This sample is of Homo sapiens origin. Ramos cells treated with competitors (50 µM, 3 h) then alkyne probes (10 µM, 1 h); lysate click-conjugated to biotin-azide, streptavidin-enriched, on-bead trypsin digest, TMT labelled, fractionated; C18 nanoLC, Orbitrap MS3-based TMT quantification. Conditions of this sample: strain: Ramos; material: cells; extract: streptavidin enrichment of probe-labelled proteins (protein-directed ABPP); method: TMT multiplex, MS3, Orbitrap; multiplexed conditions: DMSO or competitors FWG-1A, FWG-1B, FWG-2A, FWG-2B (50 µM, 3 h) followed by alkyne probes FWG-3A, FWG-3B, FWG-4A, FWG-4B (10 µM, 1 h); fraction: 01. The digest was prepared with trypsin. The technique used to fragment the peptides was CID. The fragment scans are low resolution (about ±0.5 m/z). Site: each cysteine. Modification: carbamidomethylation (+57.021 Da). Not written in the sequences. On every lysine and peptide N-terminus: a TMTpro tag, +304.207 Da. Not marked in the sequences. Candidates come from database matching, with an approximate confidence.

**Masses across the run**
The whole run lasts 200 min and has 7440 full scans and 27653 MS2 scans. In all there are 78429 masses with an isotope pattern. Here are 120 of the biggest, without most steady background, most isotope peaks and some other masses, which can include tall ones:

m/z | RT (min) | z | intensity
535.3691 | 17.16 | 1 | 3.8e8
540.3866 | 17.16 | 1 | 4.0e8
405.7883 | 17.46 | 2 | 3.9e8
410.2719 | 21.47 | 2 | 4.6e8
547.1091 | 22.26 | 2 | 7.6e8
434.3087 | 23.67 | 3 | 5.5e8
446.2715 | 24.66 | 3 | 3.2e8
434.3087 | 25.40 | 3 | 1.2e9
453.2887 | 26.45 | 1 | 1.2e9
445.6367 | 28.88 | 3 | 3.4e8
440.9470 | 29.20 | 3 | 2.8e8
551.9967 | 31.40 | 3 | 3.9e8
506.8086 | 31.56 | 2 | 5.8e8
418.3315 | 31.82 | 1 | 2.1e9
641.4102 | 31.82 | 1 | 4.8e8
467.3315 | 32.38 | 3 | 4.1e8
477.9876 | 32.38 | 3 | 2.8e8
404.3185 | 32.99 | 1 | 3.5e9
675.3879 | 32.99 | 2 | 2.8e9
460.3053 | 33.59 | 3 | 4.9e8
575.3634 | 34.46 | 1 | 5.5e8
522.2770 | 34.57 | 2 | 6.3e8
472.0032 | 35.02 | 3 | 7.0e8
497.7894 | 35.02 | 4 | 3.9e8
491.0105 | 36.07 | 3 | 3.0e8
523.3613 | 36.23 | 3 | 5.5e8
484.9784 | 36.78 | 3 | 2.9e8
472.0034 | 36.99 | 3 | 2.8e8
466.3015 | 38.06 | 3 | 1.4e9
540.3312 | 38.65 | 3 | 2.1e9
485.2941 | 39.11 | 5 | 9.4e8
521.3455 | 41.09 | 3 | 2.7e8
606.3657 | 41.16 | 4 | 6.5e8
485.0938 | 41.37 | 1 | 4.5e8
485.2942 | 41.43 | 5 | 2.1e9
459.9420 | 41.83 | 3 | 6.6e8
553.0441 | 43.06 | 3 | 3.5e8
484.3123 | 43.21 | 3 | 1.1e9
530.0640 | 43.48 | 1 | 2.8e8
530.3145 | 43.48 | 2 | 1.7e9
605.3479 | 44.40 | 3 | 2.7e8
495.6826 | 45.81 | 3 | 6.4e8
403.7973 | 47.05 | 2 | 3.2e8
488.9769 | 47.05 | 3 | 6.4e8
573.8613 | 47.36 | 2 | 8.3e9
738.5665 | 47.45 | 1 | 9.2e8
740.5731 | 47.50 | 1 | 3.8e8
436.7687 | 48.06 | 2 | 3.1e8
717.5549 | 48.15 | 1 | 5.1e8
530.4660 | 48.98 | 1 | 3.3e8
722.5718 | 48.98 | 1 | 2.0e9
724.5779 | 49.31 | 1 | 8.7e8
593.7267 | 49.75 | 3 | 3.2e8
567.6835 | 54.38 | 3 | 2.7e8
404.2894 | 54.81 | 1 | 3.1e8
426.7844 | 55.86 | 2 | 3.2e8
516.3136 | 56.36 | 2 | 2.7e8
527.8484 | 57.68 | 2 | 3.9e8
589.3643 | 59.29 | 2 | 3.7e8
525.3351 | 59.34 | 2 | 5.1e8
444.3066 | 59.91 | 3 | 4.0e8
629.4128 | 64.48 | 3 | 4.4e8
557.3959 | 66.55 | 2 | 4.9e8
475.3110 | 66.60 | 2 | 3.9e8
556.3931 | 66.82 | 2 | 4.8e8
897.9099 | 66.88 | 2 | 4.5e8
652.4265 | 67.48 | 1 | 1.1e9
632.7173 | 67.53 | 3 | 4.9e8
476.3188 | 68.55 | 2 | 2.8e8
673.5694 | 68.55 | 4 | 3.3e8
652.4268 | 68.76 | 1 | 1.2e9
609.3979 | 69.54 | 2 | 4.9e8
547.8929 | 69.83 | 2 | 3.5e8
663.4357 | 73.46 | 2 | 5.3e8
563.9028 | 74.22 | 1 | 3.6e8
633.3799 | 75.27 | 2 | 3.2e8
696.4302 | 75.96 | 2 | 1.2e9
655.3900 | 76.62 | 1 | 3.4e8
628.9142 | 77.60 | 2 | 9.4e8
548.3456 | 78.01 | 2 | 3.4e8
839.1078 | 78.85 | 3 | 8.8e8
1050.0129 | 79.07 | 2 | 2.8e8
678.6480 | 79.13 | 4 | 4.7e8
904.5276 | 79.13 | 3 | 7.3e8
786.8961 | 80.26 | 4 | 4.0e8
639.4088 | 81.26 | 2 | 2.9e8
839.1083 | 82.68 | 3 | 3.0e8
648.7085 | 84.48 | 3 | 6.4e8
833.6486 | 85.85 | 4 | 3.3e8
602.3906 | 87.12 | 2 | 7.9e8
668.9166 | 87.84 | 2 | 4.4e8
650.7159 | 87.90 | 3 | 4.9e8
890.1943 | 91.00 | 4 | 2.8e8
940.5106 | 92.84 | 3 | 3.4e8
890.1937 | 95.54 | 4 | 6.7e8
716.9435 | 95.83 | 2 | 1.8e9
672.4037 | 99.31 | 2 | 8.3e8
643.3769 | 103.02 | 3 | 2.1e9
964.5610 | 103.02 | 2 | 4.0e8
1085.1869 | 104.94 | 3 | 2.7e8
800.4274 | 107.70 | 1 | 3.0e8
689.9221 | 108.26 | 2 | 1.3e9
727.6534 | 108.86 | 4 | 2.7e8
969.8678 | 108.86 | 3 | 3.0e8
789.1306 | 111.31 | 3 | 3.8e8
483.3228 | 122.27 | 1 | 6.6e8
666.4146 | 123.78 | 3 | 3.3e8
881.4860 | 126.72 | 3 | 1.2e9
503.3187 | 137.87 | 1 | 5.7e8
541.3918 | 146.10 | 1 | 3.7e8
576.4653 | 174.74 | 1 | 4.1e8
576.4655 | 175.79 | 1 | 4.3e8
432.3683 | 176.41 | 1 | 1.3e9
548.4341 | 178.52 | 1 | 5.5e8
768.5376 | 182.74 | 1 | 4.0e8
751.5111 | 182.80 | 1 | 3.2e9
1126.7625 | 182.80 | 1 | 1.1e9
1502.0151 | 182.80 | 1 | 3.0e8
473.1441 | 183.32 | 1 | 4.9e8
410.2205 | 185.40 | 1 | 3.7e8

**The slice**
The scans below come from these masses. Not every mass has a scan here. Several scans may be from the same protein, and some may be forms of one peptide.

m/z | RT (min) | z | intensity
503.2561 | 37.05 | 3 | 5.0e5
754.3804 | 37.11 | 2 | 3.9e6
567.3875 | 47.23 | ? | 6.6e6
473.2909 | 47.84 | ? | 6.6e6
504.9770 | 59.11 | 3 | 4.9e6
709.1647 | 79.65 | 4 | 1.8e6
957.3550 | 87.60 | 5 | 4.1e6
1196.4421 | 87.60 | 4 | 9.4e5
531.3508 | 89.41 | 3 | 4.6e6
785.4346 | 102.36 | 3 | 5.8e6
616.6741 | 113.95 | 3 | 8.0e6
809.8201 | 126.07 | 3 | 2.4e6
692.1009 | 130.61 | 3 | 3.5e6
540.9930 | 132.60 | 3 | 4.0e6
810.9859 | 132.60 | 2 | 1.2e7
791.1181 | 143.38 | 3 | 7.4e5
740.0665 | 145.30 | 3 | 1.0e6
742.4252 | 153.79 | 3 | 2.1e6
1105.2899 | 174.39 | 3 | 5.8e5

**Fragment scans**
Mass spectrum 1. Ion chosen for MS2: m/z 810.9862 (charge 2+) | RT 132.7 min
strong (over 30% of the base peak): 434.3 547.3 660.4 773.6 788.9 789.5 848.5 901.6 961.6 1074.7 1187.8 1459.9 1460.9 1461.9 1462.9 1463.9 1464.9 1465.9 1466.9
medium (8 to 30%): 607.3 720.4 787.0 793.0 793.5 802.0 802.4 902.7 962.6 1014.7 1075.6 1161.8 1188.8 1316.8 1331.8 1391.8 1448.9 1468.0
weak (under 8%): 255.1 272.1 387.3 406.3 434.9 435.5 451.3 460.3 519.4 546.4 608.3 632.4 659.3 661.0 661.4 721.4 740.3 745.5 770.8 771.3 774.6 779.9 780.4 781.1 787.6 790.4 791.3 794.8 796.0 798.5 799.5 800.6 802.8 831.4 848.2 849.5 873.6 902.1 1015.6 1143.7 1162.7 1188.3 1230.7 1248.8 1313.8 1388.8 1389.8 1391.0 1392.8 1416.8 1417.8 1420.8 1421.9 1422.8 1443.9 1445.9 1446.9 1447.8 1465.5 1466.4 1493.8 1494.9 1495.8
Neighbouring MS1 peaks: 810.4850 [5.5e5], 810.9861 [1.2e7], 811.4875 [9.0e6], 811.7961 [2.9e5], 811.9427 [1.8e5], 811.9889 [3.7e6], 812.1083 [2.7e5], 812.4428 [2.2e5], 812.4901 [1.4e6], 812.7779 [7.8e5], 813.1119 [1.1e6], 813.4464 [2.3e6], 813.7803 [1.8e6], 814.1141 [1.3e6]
Interpreted peaks: 272.1 y2 +PR | 460.3 y4 +ST | 607.3 y5 +F | 720.4 y6 +I | 848.5 y7 +Q | 961.6 y8 +I | 1074.7 y9 +L | 1187.8 y10 +L | 434.3 b1 +E | 547.3 b2 +L | 660.4 b3 +L | 773.6 b4 +I | 901.6 b5 +Q | 1014.7 b6 +I | 1161.8 b7 +F | 1248.8 b8 +S | 1446.9 b10 +TP | 255.1 y2-NH3 | 831.4 y7-NH3 | 1143.7 b7-H2O | 1230.7 b8-H2O | 1331.8 b9-H2O | 406.3 a1 | 519.4 a2 | 632.4 a3 | 745.5 a4 | 873.6 a5 | 802.0 precursor-H2O^2 | 608.3 y5 isotope | 721.4 y6 isotope | 774.6 b4 isotope | 849.5 y7 isotope | 962.6 y8 isotope | 1015.6 b6 isotope | 1075.6 y9 isotope | 1162.7 b7 isotope | 1447.8 b10 isotope
Leading candidate: ELLIQIFSTPR
Match confidence: confident, 99%
Protein: Ribosome biogenesis protein BRX1 homolog (BRIX1, Q8TDN6)

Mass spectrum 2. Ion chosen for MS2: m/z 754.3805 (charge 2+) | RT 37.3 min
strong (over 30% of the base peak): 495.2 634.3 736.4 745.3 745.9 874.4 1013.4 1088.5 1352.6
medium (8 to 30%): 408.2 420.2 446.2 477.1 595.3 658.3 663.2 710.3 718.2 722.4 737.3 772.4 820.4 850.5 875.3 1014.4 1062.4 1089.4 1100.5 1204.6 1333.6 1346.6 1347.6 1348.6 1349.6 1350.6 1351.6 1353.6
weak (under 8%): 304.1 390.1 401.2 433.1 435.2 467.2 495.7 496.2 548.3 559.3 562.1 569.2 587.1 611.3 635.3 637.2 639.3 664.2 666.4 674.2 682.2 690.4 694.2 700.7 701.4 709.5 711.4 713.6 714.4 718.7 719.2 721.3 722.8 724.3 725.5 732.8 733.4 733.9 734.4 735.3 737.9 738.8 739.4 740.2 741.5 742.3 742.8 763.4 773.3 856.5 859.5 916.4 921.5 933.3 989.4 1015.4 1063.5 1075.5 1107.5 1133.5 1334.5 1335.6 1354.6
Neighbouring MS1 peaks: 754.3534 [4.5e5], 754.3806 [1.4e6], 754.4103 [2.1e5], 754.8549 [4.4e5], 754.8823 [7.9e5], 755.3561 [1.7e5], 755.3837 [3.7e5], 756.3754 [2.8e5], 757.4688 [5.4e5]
Interpreted peaks: 304.1 y2 +ER | 446.2 y4 +AA | 874.4 y8 | 989.4 y9 +D | 495.2 y9^2 | 1088.5 y10 +V | 420.2 b1 +D | 634.3 b3 +VD | 763.4 b4 +E | 820.4 b5 +G | 1062.4 b7 +LE | 1133.5 b8 +A | 1204.6 b9 +A | 1333.6 b10 +E | 856.5 y8-H2O | 635.3 b3 isotope | 875.3 y8 isotope | 1063.5 b7 isotope | 1089.4 y10 isotope | 1334.5 b10 isotope
Leading candidate: DVDEGLEAAER
Match confidence: confident, 99%
Protein: Acetyl-CoA carboxylase 2 (ACACB, O00763)

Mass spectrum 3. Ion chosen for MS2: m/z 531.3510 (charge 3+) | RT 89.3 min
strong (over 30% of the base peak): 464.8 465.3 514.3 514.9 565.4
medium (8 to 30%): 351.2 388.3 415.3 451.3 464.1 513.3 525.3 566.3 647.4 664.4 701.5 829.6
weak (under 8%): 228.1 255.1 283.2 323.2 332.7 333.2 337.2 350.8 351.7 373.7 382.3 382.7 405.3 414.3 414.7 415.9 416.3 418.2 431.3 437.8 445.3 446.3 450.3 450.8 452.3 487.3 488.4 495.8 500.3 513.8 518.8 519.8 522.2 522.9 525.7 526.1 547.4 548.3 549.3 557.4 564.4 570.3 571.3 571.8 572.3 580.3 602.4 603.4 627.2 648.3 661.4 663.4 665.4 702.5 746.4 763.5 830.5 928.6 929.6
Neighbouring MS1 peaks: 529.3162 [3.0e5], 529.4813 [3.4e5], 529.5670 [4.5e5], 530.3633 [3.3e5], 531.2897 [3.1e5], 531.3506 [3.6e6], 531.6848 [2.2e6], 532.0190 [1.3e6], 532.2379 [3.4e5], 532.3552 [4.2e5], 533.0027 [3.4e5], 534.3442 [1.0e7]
Interpreted peaks: 451.3 y1 +K | 565.4 y2 +N | 664.4 y3 +V | 332.7 y3^2 | 763.5 y4 +V | 382.3 y4^2 | 446.3 y5^2 +Q | 602.4 b3 +ALL | 701.5 b4 +V | 351.2 b4^2 | 829.6 b5 +Q | 415.3 b5^2 | 928.6 b6 +V | 464.8 b6^2 | 514.3 b7^2 +V | 548.3 y2-NH3 | 647.4 y3-NH3 | 525.3 precursor-H2O^3 | 452.3 y1 isotope | 549.3 y2-NH3 isotope | 566.3 y2 isotope | 603.4 b3 isotope | 648.3 y3-NH3 isotope | 665.4 y3 isotope | 702.5 b4 isotope | 830.5 b5 isotope | 929.6 b6 isotope
Leading candidate: ALLVQVVNK
Match confidence: confident, 99%
Protein: CCAAT/enhancer-binding protein zeta (CEBPZ, Q03701)

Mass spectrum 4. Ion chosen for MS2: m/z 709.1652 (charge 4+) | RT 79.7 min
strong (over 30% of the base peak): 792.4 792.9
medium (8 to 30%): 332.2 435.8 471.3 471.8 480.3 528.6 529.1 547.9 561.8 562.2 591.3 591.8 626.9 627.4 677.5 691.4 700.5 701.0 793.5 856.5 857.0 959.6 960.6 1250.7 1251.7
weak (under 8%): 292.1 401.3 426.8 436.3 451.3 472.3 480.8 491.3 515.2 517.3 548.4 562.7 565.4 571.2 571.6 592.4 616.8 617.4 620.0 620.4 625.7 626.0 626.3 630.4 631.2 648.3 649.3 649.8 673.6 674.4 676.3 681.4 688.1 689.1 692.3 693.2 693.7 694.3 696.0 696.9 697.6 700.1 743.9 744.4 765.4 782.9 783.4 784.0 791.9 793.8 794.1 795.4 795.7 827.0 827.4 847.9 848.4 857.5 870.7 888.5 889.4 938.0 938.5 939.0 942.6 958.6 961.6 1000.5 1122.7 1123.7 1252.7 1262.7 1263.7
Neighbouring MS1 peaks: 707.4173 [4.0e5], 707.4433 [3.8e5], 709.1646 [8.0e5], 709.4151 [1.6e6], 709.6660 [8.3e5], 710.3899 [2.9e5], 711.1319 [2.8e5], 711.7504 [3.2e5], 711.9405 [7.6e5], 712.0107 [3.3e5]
Interpreted peaks: 451.3 y1 +K | 547.9 y4^2 +PNK | 591.3 y5^2 +S | 626.9 y6^2 +A | 700.5 y7^2 +F | 792.4 y9^2 +PS | 856.5 y10^2 +Q | 517.3 b2 +VL | 630.4 b3 +I | 744.4 b4 +N | 888.5 b6 +GS | 959.6 b7 +A | 480.3 b7^2 | 1122.7 b8 +Y | 561.8 b8^2 | 1250.7 b9 +Q | 889.4 b6 isotope | 960.6 b7 isotope | 1123.7 b8 isotope | 1251.7 b9 isotope
Leading candidate: VLINGSAYQPSFASPNKK
Match confidence: confident, 99%
Protein: Isoform A of Protein SON (SON, P18583-2)

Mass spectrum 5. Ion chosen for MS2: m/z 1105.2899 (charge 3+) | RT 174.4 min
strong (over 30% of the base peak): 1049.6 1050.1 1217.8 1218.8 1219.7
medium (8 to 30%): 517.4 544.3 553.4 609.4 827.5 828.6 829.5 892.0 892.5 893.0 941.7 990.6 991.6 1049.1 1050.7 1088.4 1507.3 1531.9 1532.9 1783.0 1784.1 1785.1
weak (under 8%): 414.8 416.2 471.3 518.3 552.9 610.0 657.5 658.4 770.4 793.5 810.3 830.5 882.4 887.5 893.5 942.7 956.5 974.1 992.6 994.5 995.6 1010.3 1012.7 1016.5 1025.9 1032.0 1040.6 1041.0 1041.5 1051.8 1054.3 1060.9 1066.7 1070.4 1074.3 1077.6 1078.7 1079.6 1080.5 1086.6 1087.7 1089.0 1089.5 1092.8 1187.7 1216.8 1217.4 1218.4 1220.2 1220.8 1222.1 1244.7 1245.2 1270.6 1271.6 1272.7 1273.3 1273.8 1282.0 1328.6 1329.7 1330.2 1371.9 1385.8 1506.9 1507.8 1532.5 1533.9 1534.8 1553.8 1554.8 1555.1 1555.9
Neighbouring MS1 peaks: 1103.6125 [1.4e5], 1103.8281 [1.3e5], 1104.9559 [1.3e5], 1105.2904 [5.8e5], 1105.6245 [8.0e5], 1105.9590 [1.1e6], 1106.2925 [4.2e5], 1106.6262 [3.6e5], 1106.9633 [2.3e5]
Interpreted peaks: 416.2 y3 +LQR | 544.3 y4 +Q | 657.5 y5 +L | 770.4 y6 +I | 827.5 y7 +G | 990.6 y8 +Y | 1216.8 y10 +LL | 1783.0 y16 | 892.0 y16^2 | 1049.1 y19^2 +PGC | 517.4 b2 +IV | 828.6 b5 +PVD | 941.7 b6 +I | 1217.8 b8 +YI | 1371.9 b10 +PG | 1531.9 b11 +C | 1385.8 b23^2 | 991.6 y18-H2O^2 | 518.3 b2 isotope | 829.5 b5 isotope | 942.7 b6 isotope
Leading candidate: IVPVDIYIPGCPPTAEALLYGILQLQR
Match confidence: confident, 99%
Protein: NADH dehydrogenase [ubiquinone] iron-sulfur protein 7, mitochondrial (NDUFS7, O75251)

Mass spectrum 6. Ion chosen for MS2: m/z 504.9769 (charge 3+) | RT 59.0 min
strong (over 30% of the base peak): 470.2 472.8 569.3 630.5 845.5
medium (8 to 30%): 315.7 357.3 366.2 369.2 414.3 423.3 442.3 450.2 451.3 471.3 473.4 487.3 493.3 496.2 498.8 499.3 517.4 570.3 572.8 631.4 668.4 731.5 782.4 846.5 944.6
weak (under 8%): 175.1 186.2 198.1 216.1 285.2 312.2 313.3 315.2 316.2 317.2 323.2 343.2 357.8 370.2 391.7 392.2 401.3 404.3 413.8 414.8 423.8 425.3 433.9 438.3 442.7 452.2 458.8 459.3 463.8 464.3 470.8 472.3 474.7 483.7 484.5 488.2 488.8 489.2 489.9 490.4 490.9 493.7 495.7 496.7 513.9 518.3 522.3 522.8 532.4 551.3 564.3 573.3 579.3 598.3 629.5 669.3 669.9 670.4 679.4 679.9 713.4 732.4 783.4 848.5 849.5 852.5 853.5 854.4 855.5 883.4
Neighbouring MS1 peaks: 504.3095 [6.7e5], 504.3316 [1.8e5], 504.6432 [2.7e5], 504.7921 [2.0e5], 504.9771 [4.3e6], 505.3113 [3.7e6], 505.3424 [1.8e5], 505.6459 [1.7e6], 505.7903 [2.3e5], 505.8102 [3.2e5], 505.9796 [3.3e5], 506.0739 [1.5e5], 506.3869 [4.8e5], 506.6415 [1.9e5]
Interpreted peaks: 175.1 y1 +R | 312.2 y2 +H | 369.2 y3 +G | 470.2 y4 +T | 569.3 y5 +V | 285.2 y5^2 | 668.4 y6 +V | 782.4 y7 +N | 391.7 y7^2 | 883.4 y8 +T | 442.3 y8^2 | 498.8 y9^2 +L | 404.3 b1 +V | 517.4 b2 +L | 630.5 b3 +L | 731.5 b4 +T | 366.2 b4^2 | 845.5 b5 +N | 423.3 b5^2 | 944.6 b6 +V | 472.8 b6^2 | 572.8 b8^2 +VT | 713.4 b4-H2O | 414.3 b5-H2O^2 | 370.2 y3 isotope | 518.3 b2 isotope | 570.3 y5 isotope | 631.4 b3 isotope | 669.3 y6 isotope | 732.4 b4 isotope | 783.4 y7 isotope | 846.5 b5 isotope
Leading candidate: VLLTNVVTGHR
Match confidence: confident, 99%
Protein: DDB1- and CUL4-associated factor 4 (DCAF4, Q8WV16)

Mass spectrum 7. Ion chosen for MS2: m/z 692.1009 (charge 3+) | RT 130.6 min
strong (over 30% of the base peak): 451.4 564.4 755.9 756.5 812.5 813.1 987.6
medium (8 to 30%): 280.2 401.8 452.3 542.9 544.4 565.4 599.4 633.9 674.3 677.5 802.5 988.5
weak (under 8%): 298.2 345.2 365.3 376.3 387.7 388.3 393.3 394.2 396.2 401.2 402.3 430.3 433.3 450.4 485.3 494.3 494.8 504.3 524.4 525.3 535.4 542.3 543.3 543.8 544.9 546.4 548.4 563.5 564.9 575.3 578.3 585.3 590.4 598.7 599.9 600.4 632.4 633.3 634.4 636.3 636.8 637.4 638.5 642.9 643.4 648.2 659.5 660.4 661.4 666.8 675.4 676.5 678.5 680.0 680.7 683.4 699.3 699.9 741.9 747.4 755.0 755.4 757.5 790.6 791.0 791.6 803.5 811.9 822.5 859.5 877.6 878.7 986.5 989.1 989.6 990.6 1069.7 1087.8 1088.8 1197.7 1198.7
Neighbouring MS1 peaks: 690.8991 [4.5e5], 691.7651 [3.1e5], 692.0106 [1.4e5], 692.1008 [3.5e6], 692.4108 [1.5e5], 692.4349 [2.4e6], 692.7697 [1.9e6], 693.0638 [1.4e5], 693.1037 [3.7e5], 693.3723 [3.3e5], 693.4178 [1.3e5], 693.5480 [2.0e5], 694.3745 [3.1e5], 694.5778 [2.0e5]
Interpreted peaks: 451.4 y1 +K | 564.4 y2 +L | 677.5 y3 +L | 790.6 y4 +L | 564.9 b7^2 | 642.9 b8^2 +R | 755.9 b10^2 +LL | 812.5 b11^2 +L | 546.4 y2-H2O | 659.5 y3-H2O | 544.4 b2-H2O | 633.9 b8-H2O^2 | 452.3 y1 isotope | 678.5 y3 isotope
Leading candidate: EQLIPENRLLLK
Match confidence: likely, 80%
Other contenders: none of these (unlikely, 20%)
Protein: Double zinc ribbon and ankyrin repeat-containing protein 1 (DZANK1, Q9NVP4), if the peptide is right

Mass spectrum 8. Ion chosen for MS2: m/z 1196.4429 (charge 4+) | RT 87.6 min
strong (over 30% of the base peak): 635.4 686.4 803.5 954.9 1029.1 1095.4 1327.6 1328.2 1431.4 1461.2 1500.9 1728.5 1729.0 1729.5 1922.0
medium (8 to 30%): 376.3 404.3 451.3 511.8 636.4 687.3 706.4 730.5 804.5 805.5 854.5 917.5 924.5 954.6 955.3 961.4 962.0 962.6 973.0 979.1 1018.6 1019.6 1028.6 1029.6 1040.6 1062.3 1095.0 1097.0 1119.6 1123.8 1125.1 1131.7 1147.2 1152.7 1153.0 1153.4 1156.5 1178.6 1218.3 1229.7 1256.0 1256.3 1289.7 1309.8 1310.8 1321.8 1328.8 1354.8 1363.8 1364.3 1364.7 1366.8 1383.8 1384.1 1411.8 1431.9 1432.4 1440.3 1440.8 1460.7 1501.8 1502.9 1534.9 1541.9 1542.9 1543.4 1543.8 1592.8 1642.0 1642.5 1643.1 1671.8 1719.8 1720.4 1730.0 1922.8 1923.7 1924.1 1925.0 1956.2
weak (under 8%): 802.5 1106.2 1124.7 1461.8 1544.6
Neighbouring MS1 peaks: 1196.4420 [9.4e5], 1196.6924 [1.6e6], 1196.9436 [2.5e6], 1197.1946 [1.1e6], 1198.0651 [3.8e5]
Interpreted peaks: 451.3 y1 +K | 635.4 y3 +PS | 706.4 y4 +A | 803.5 y5 +P | 917.5 y6 +N | 1018.6 y7 +T | 1131.7 y8 +L | 1500.9 y12 | 1922.0 y17 | 1363.8 y22^2 | 1729.0 y26^2 | 1153.0 y26^3 | 1366.8 y33^3 | 404.3 b1 +V | 686.4 b4 +PAN | 854.5 b6 +PA | 1040.6 b8 +SV | 1029.1 b15^2 | 1431.4 b20^2 | 954.9 b20^3 | 1642.0 b25^2 | 1095.4 b25^3 | 1383.8 b34^3 | 924.5 b7-NH3 | 1309.8 b11-H2O | 376.3 a1 | 1327.6 b32^3 or b11 | 636.4 y3 isotope | 687.3 b4 isotope | 804.5 y5 isotope | 1019.6 y7 isotope | 1310.8 b11-H2O isotope | 1501.8 y12 isotope
Leading candidate: VPANPASVSTVPSKLPTSSKPPGAVPSNALTNPAPSK
Match confidence: confident, 99%
Protein: Mitochondrial antiviral-signaling protein (MAVS, Q7Z434)

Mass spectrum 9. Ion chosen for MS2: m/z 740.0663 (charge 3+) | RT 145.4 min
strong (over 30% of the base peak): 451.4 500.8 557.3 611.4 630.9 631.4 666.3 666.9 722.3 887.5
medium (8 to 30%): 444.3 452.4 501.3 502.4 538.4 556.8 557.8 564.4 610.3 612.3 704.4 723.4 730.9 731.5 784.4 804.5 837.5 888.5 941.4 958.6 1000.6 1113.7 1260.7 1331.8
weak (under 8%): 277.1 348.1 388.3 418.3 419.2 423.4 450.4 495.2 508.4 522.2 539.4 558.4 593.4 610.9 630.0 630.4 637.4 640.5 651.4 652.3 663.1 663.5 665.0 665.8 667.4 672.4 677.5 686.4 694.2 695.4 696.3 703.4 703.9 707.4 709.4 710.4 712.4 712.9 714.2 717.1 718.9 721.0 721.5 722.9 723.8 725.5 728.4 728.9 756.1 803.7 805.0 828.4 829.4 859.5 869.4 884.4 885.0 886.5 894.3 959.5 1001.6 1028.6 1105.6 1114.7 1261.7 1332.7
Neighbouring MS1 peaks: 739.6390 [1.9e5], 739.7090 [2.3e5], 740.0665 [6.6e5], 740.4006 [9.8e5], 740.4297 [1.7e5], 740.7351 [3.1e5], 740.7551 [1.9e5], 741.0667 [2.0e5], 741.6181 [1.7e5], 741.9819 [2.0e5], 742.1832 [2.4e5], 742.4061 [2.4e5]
Interpreted peaks: 451.4 y1 +K | 611.4 y2 +C | 887.5 y4 +FE | 444.3 y4^2 | 958.6 y5 +A | 1105.6 y6 +F | 610.3 y7^2 +L | 709.4 b3 +QYI | 837.5 b4 +Q | 1000.6 b5 +Y | 500.8 b5^2 | 1113.7 b6 +L | 557.3 b6^2 | 1260.7 b7 +F | 630.9 b7^2 | 1331.8 b8 +A | 666.3 b8^2 | 804.5 b10^2 +FE | 593.4 y2-H2O | 941.4 y5-NH3 | 730.9 b9-H2O^2 | 452.4 y1 isotope | 612.3 y2 isotope | 888.5 y4 isotope | 959.5 y5 isotope | 1001.6 b5 isotope | 1114.7 b6 isotope | 1261.7 b7 isotope | 1332.7 b8 isotope
Leading candidate: QYIQYLFAFECK
Match confidence: confident, 99%
Protein: AT-rich interactive domain-containing protein 1B (ARID1B, Q8NFD5)

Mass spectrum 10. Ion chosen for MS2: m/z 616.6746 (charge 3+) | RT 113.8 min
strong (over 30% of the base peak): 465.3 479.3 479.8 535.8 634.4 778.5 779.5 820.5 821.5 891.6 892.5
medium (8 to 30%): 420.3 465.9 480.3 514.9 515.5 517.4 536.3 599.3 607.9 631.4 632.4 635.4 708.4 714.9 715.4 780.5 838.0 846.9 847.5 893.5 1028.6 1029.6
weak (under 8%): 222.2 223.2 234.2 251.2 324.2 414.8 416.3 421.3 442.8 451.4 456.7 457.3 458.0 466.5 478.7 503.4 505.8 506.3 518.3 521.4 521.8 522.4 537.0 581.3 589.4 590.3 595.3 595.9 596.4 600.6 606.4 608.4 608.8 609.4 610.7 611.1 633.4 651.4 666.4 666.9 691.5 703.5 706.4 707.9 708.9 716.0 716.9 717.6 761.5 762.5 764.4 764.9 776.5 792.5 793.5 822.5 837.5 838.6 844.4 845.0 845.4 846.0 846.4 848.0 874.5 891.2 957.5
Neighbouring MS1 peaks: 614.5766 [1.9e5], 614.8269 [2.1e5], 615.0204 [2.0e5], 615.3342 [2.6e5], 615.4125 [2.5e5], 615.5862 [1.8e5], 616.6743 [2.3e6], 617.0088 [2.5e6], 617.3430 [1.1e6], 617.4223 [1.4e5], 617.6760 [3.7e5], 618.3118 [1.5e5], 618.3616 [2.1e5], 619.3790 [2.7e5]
Interpreted peaks: 416.3 y3 +LQR | 517.4 y4 +T | 631.4 y5 +N | 778.5 y6 +F | 891.6 y7 +L | 1028.6 y8 +H | 514.9 y8^2 | 607.9 y9^2 +W | 714.9 y11^2 +TL | 420.3 b1 +D | 521.4 b2 +T | 634.4 b3 +L | 820.5 b4 +W | 957.5 b5 +H | 479.3 b5^2 | 535.8 b6^2 +L | 609.4 b7^2 +F | 666.4 b8^2 +N | 421.3 b1 isotope | 518.3 y4 isotope | 632.4 y5 isotope | 635.4 b3 isotope | 779.5 y6 isotope | 821.5 b4 isotope | 892.5 y7 isotope | 1029.6 y8 isotope
Leading candidate: DTLWHLFNTLQR
Match confidence: confident, 99%
Protein: Mitochondrial antiviral-signaling protein (MAVS, Q7Z434)

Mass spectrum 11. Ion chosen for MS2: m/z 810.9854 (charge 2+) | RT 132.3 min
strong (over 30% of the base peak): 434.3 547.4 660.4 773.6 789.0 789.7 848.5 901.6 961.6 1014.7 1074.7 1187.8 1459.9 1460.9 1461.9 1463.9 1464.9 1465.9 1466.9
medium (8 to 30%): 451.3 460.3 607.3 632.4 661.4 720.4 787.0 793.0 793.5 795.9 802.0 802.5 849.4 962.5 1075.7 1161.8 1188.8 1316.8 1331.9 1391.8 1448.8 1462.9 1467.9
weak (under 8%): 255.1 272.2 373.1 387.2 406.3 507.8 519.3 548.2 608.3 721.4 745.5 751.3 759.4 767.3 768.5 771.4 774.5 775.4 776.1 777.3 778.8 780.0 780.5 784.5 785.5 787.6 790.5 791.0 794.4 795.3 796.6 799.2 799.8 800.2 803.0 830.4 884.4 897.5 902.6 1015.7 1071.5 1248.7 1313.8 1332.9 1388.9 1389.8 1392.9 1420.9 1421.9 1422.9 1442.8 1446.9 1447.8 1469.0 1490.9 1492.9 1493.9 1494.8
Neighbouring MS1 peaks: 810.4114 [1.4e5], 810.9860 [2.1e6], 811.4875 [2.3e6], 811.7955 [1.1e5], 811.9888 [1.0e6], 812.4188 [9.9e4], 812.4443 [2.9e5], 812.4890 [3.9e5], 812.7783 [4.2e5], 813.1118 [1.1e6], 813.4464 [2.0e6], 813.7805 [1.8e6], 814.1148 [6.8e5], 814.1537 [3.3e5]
The same precursor as scan 1 and at about the same time. The peaks in common include that scan's y2, y4, y5, y6, y7, y8, y9 and y10.
Interpreted peaks: 272.2 y2 +PR | 373.1 y3 +T | 460.3 y4 +S | 607.3 y5 +F | 720.4 y6 +I | 848.5 y7 +Q | 961.6 y8 +I | 1074.7 y9 +L | 1187.8 y10 +L | 434.3 b1 +E | 547.4 b2 +L | 660.4 b3 +L | 773.6 b4 +I | 901.6 b5 +Q | 1014.7 b6 +I | 1161.8 b7 +F | 1248.7 b8 +S | 1446.9 b10 +TP | 255.1 y2-NH3 | 830.4 y7-H2O | 1331.9 b9-H2O | 406.3 a1 | 519.3 a2 | 632.4 a3 | 745.5 a4 | 802.0 precursor-H2O^2 | 548.2 b2 isotope | 608.3 y5 isotope | 661.4 b3 isotope | 721.4 y6 isotope | 774.5 b4 isotope | 849.4 y7 isotope | 902.6 b5 isotope | 962.5 y8 isotope | 1015.7 b6 isotope | 1075.7 y9 isotope | 1188.8 y10 isotope
Leading candidate: ELLIQIFSTPR
Match confidence: confident, 99%
Protein: Ribosome biogenesis protein BRX1 homolog (BRIX1, Q8TDN6)

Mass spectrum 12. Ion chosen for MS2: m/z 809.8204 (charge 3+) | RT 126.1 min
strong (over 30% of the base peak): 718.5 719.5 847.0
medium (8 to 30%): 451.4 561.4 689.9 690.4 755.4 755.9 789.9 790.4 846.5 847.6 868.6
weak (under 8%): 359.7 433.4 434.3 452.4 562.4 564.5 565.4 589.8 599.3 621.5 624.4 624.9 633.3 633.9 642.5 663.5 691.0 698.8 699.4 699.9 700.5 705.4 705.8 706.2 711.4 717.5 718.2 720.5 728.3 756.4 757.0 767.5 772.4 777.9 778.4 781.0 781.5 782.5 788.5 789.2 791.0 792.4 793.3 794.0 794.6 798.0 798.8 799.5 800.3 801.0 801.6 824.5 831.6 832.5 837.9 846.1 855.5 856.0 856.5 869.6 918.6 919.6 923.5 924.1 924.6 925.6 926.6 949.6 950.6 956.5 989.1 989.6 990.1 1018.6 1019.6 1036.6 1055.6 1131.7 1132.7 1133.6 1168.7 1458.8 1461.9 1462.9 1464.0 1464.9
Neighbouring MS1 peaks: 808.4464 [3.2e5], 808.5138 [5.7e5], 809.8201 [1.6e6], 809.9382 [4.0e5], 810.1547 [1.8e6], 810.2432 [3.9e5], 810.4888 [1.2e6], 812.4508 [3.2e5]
Interpreted peaks: 451.4 y1 +K | 564.5 y2 +L | 621.5 y3 +G | 718.5 y4 +P | 359.7 y4^2 | 831.6 y5 +L | 918.6 y6 +S | 561.4 b2 +QQ | 755.4 b4 +PP | 868.6 b5 +L | 925.6 b6 +G | 642.5 b10^2 | 689.9 b11-H2O^2 | 789.9 b13-H2O^2 | 846.5 b14-H2O^2 | 452.4 y1 isotope | 562.4 b2 isotope | 565.4 y2 isotope | 719.5 y4 isotope | 832.5 y5 isotope | 869.6 b5 isotope | 919.6 y6 isotope | 926.6 b6 isotope
Leading candidate: QQPPLGPSSSLLSLPGLK
Match confidence: confident, 99%
Protein: TBC1 domain family member 10B (TBC1D10B, Q4KMP7)

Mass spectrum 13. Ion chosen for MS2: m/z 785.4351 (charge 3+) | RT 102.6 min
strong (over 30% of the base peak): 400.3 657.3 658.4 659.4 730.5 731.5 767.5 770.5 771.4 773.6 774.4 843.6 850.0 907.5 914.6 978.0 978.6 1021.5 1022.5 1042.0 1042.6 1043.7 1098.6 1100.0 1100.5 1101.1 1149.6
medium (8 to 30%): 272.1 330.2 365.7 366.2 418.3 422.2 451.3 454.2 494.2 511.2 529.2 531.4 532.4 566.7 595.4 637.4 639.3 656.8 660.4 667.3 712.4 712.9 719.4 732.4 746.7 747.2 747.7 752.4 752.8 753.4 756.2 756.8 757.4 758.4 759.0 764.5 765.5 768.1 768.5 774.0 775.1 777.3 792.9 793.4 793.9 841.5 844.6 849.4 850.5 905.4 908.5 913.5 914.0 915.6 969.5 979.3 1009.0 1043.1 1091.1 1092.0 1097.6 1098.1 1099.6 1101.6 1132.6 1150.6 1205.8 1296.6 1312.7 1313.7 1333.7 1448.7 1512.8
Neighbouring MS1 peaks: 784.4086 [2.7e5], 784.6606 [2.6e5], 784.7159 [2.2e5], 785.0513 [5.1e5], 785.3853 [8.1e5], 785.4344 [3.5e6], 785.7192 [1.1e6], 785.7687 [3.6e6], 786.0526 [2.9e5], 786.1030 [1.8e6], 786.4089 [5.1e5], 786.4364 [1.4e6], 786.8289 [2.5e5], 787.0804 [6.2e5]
Interpreted peaks: 272.1 y2 +PR | 400.3 y3 +Q | 529.2 y4 +E | 657.3 y5 +Q | 770.5 y6 +L | 907.5 y7 +H | 454.2 y7^2 | 1021.5 y8 +N | 1149.6 y9 +Q | 1312.7 y10 +Y | 656.8 y10^2 | 756.8 y12^2 +AQ | 418.3 b1 +L | 531.4 b2 +L | 659.4 b3 +Q | 730.5 b4 +A | 843.6 b5 +L | 914.6 b6 +A | 1205.8 b8 +QY | 1333.7 b9 +Q | 792.9 b11^2 +NH | 849.4 b12^2 +L | 913.5 b13^2 +Q | 978.0 b14^2 +E | 1042.0 b15^2 +Q | 639.3 y5-H2O | 752.4 y6-H2O | 1132.6 y9-NH3 | 511.2 y8^2 or y4-H2O | 532.4 b2 isotope | 658.4 y5 isotope | 660.4 b3 isotope | 731.5 b4 isotope | 771.4 y6 isotope | 844.6 b5 isotope | 908.5 y7 isotope | 915.6 b6 isotope | 1022.5 y8 isotope | 1150.6 y9 isotope | 1313.7 y10 isotope
Leading candidate: LLQALAQYQNHLQEQPR
Match confidence: confident, 99%
Protein: Myb-binding protein 1A (MYBBP1A, Q9BQG0)

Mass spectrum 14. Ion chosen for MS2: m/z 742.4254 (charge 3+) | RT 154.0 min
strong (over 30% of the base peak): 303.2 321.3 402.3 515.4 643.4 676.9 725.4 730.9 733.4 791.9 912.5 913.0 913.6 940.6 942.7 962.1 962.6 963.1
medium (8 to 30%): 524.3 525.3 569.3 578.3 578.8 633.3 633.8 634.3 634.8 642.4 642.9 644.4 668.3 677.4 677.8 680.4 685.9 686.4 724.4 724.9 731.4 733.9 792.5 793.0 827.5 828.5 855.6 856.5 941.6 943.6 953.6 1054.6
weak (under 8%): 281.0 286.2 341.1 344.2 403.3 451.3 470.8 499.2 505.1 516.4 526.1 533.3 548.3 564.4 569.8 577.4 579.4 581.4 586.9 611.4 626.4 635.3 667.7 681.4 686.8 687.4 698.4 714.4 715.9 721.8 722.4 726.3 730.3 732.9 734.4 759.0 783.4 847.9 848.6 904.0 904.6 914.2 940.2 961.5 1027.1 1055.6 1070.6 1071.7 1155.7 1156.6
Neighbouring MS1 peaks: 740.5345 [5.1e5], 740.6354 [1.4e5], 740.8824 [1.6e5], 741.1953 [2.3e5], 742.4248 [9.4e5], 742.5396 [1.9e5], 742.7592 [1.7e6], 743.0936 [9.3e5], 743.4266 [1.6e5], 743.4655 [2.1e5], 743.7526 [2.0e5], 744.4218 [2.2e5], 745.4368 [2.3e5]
Interpreted peaks: 303.2 y2 +QR | 402.3 y3 +V | 515.4 y4 +L | 643.4 y5 +Q | 855.6 y7 +IV | 942.7 y8 +S | 1070.6 y9 +Q | 533.3 b2 +EV | 680.4 b3 +F | 827.5 b4 +F | 940.6 b5 +I | 1054.6 b6 +N | 1155.7 b7 +T | 642.4 b8^2 +Q | 685.9 b9^2 +S | 791.9 b11^2 +IV | 912.5 b13^2 +QL | 962.1 b14^2 +V | 286.2 y2-NH3 | 626.4 y5-NH3 | 724.4 y6-H2O | 725.4 y6-NH3 | 676.9 b9-H2O^2 | 733.4 b10-H2O^2 | 403.3 y3 isotope | 516.4 y4 isotope | 644.4 y5 isotope | 681.4 b3 isotope | 726.3 y6-NH3 isotope | 828.5 b4 isotope | 856.5 y7 isotope | 941.6 b5 isotope | 943.6 y8 isotope | 1055.6 b6 isotope | 1156.6 b7 isotope
Leading candidate: EVFFINTQSIVQLVQR
Match confidence: confident, 99%
Protein: Acetyl-CoA carboxylase 2 (ACACB, O00763)

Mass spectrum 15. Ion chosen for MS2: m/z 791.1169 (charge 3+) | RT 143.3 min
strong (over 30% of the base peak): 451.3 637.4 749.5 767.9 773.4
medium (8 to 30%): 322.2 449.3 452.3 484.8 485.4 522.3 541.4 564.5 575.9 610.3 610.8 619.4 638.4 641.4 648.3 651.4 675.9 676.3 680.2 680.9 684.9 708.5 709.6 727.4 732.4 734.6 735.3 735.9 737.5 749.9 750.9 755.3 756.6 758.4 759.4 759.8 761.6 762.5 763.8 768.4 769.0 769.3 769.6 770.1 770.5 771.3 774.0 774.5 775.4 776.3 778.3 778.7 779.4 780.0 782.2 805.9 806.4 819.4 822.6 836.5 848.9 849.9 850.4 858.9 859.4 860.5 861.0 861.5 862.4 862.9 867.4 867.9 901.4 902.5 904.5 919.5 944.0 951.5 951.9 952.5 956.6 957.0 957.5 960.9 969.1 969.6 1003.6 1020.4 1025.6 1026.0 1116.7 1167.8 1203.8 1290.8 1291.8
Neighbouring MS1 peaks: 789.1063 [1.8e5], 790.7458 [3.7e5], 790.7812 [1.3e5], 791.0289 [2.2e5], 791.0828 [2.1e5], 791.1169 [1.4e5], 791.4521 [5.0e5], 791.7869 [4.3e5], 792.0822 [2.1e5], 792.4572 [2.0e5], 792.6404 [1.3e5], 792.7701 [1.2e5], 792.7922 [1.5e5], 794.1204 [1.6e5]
Interpreted peaks: 322.2 y2 +FR | 648.3 y5 +NVL | 761.6 y6 +L | 1003.6 y8 +EL | 1116.7 y9 +L | 1203.8 y10 +S | 1290.8 y11 +S | 641.4 b3 +AQH | 449.3 b5^2 +QQ | 484.8 b6^2 +A | 541.4 b7^2 +L | 684.9 b10^2 +SSL | 749.5 b11^2 +E | 805.9 b12^2 +L | 969.1 b15^2 +LNV | 1025.6 b16^2 +L | 1291.8 y11 isotope
Leading candidate: AQHQQALSSLELLNVLFR
Match confidence: confident, 99%
Protein: Myb-binding protein 1A (MYBBP1A, Q9BQG0)

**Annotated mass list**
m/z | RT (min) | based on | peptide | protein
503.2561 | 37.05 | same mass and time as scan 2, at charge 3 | DVDEGLEAAER | ACACB
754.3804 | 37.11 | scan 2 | DVDEGLEAAER | ACACB
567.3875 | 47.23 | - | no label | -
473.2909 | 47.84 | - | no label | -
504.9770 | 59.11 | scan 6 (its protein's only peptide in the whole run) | VLLTNVVTGHR | DCAF4 (rests on one peptide)
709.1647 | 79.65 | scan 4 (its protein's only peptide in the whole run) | VLINGSAYQPSFASPNKK | SON (rests on one peptide)
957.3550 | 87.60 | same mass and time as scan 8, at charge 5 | VPANPASVSTVPSKLPTSSKPPGAVPSNALTNPAPSK | MAVS
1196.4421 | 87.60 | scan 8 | VPANPASVSTVPSKLPTSSKPPGAVPSNALTNPAPSK | MAVS
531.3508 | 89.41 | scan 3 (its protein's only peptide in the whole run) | ALLVQVVNK | CEBPZ (rests on one peptide)
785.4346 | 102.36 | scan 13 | LLQALAQYQNHLQEQPR | MYBBP1A
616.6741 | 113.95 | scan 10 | DTLWHLFNTLQR | MAVS
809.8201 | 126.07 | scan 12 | QQPPLGPSSSLLSLPGLK | TBC1D10B
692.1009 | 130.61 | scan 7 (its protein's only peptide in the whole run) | EQLIPENRLLLK (uncertain) | DZANK1, if the peptide is right (rests on one peptide)
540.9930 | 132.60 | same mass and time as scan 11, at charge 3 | ELLIQIFSTPR | BRIX1
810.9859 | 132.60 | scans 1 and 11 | ELLIQIFSTPR | BRIX1
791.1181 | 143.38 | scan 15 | AQHQQALSSLELLNVLFR | MYBBP1A
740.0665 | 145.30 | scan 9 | QYIQYLFAFECK | ARID1B
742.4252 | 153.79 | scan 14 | EVFFINTQSIVQLVQR | ACACB
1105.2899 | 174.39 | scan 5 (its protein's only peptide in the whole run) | IVPVDIYIPGCPPTAEALLYGILQLQR | NDUFS7 (rests on one peptide)

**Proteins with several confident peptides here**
- Scans 2 and 14: 2 peptides of Acetyl-CoA carboxylase 2 (ACACB, O00763). These scans cover residues 436-446 and 1102-1117 of its 2458 residues.
- Scans 8 and 10: 2 peptides of Mitochondrial antiviral-signaling protein (MAVS, Q7Z434). These scans cover residues 53-64 and 312-348 of its 540 residues.
- Scans 13 and 15: 2 peptides of Myb-binding protein 1A (MYBBP1A, Q9BQG0). These scans cover residues 162-178 and 1077-1094 of its 1328 residues.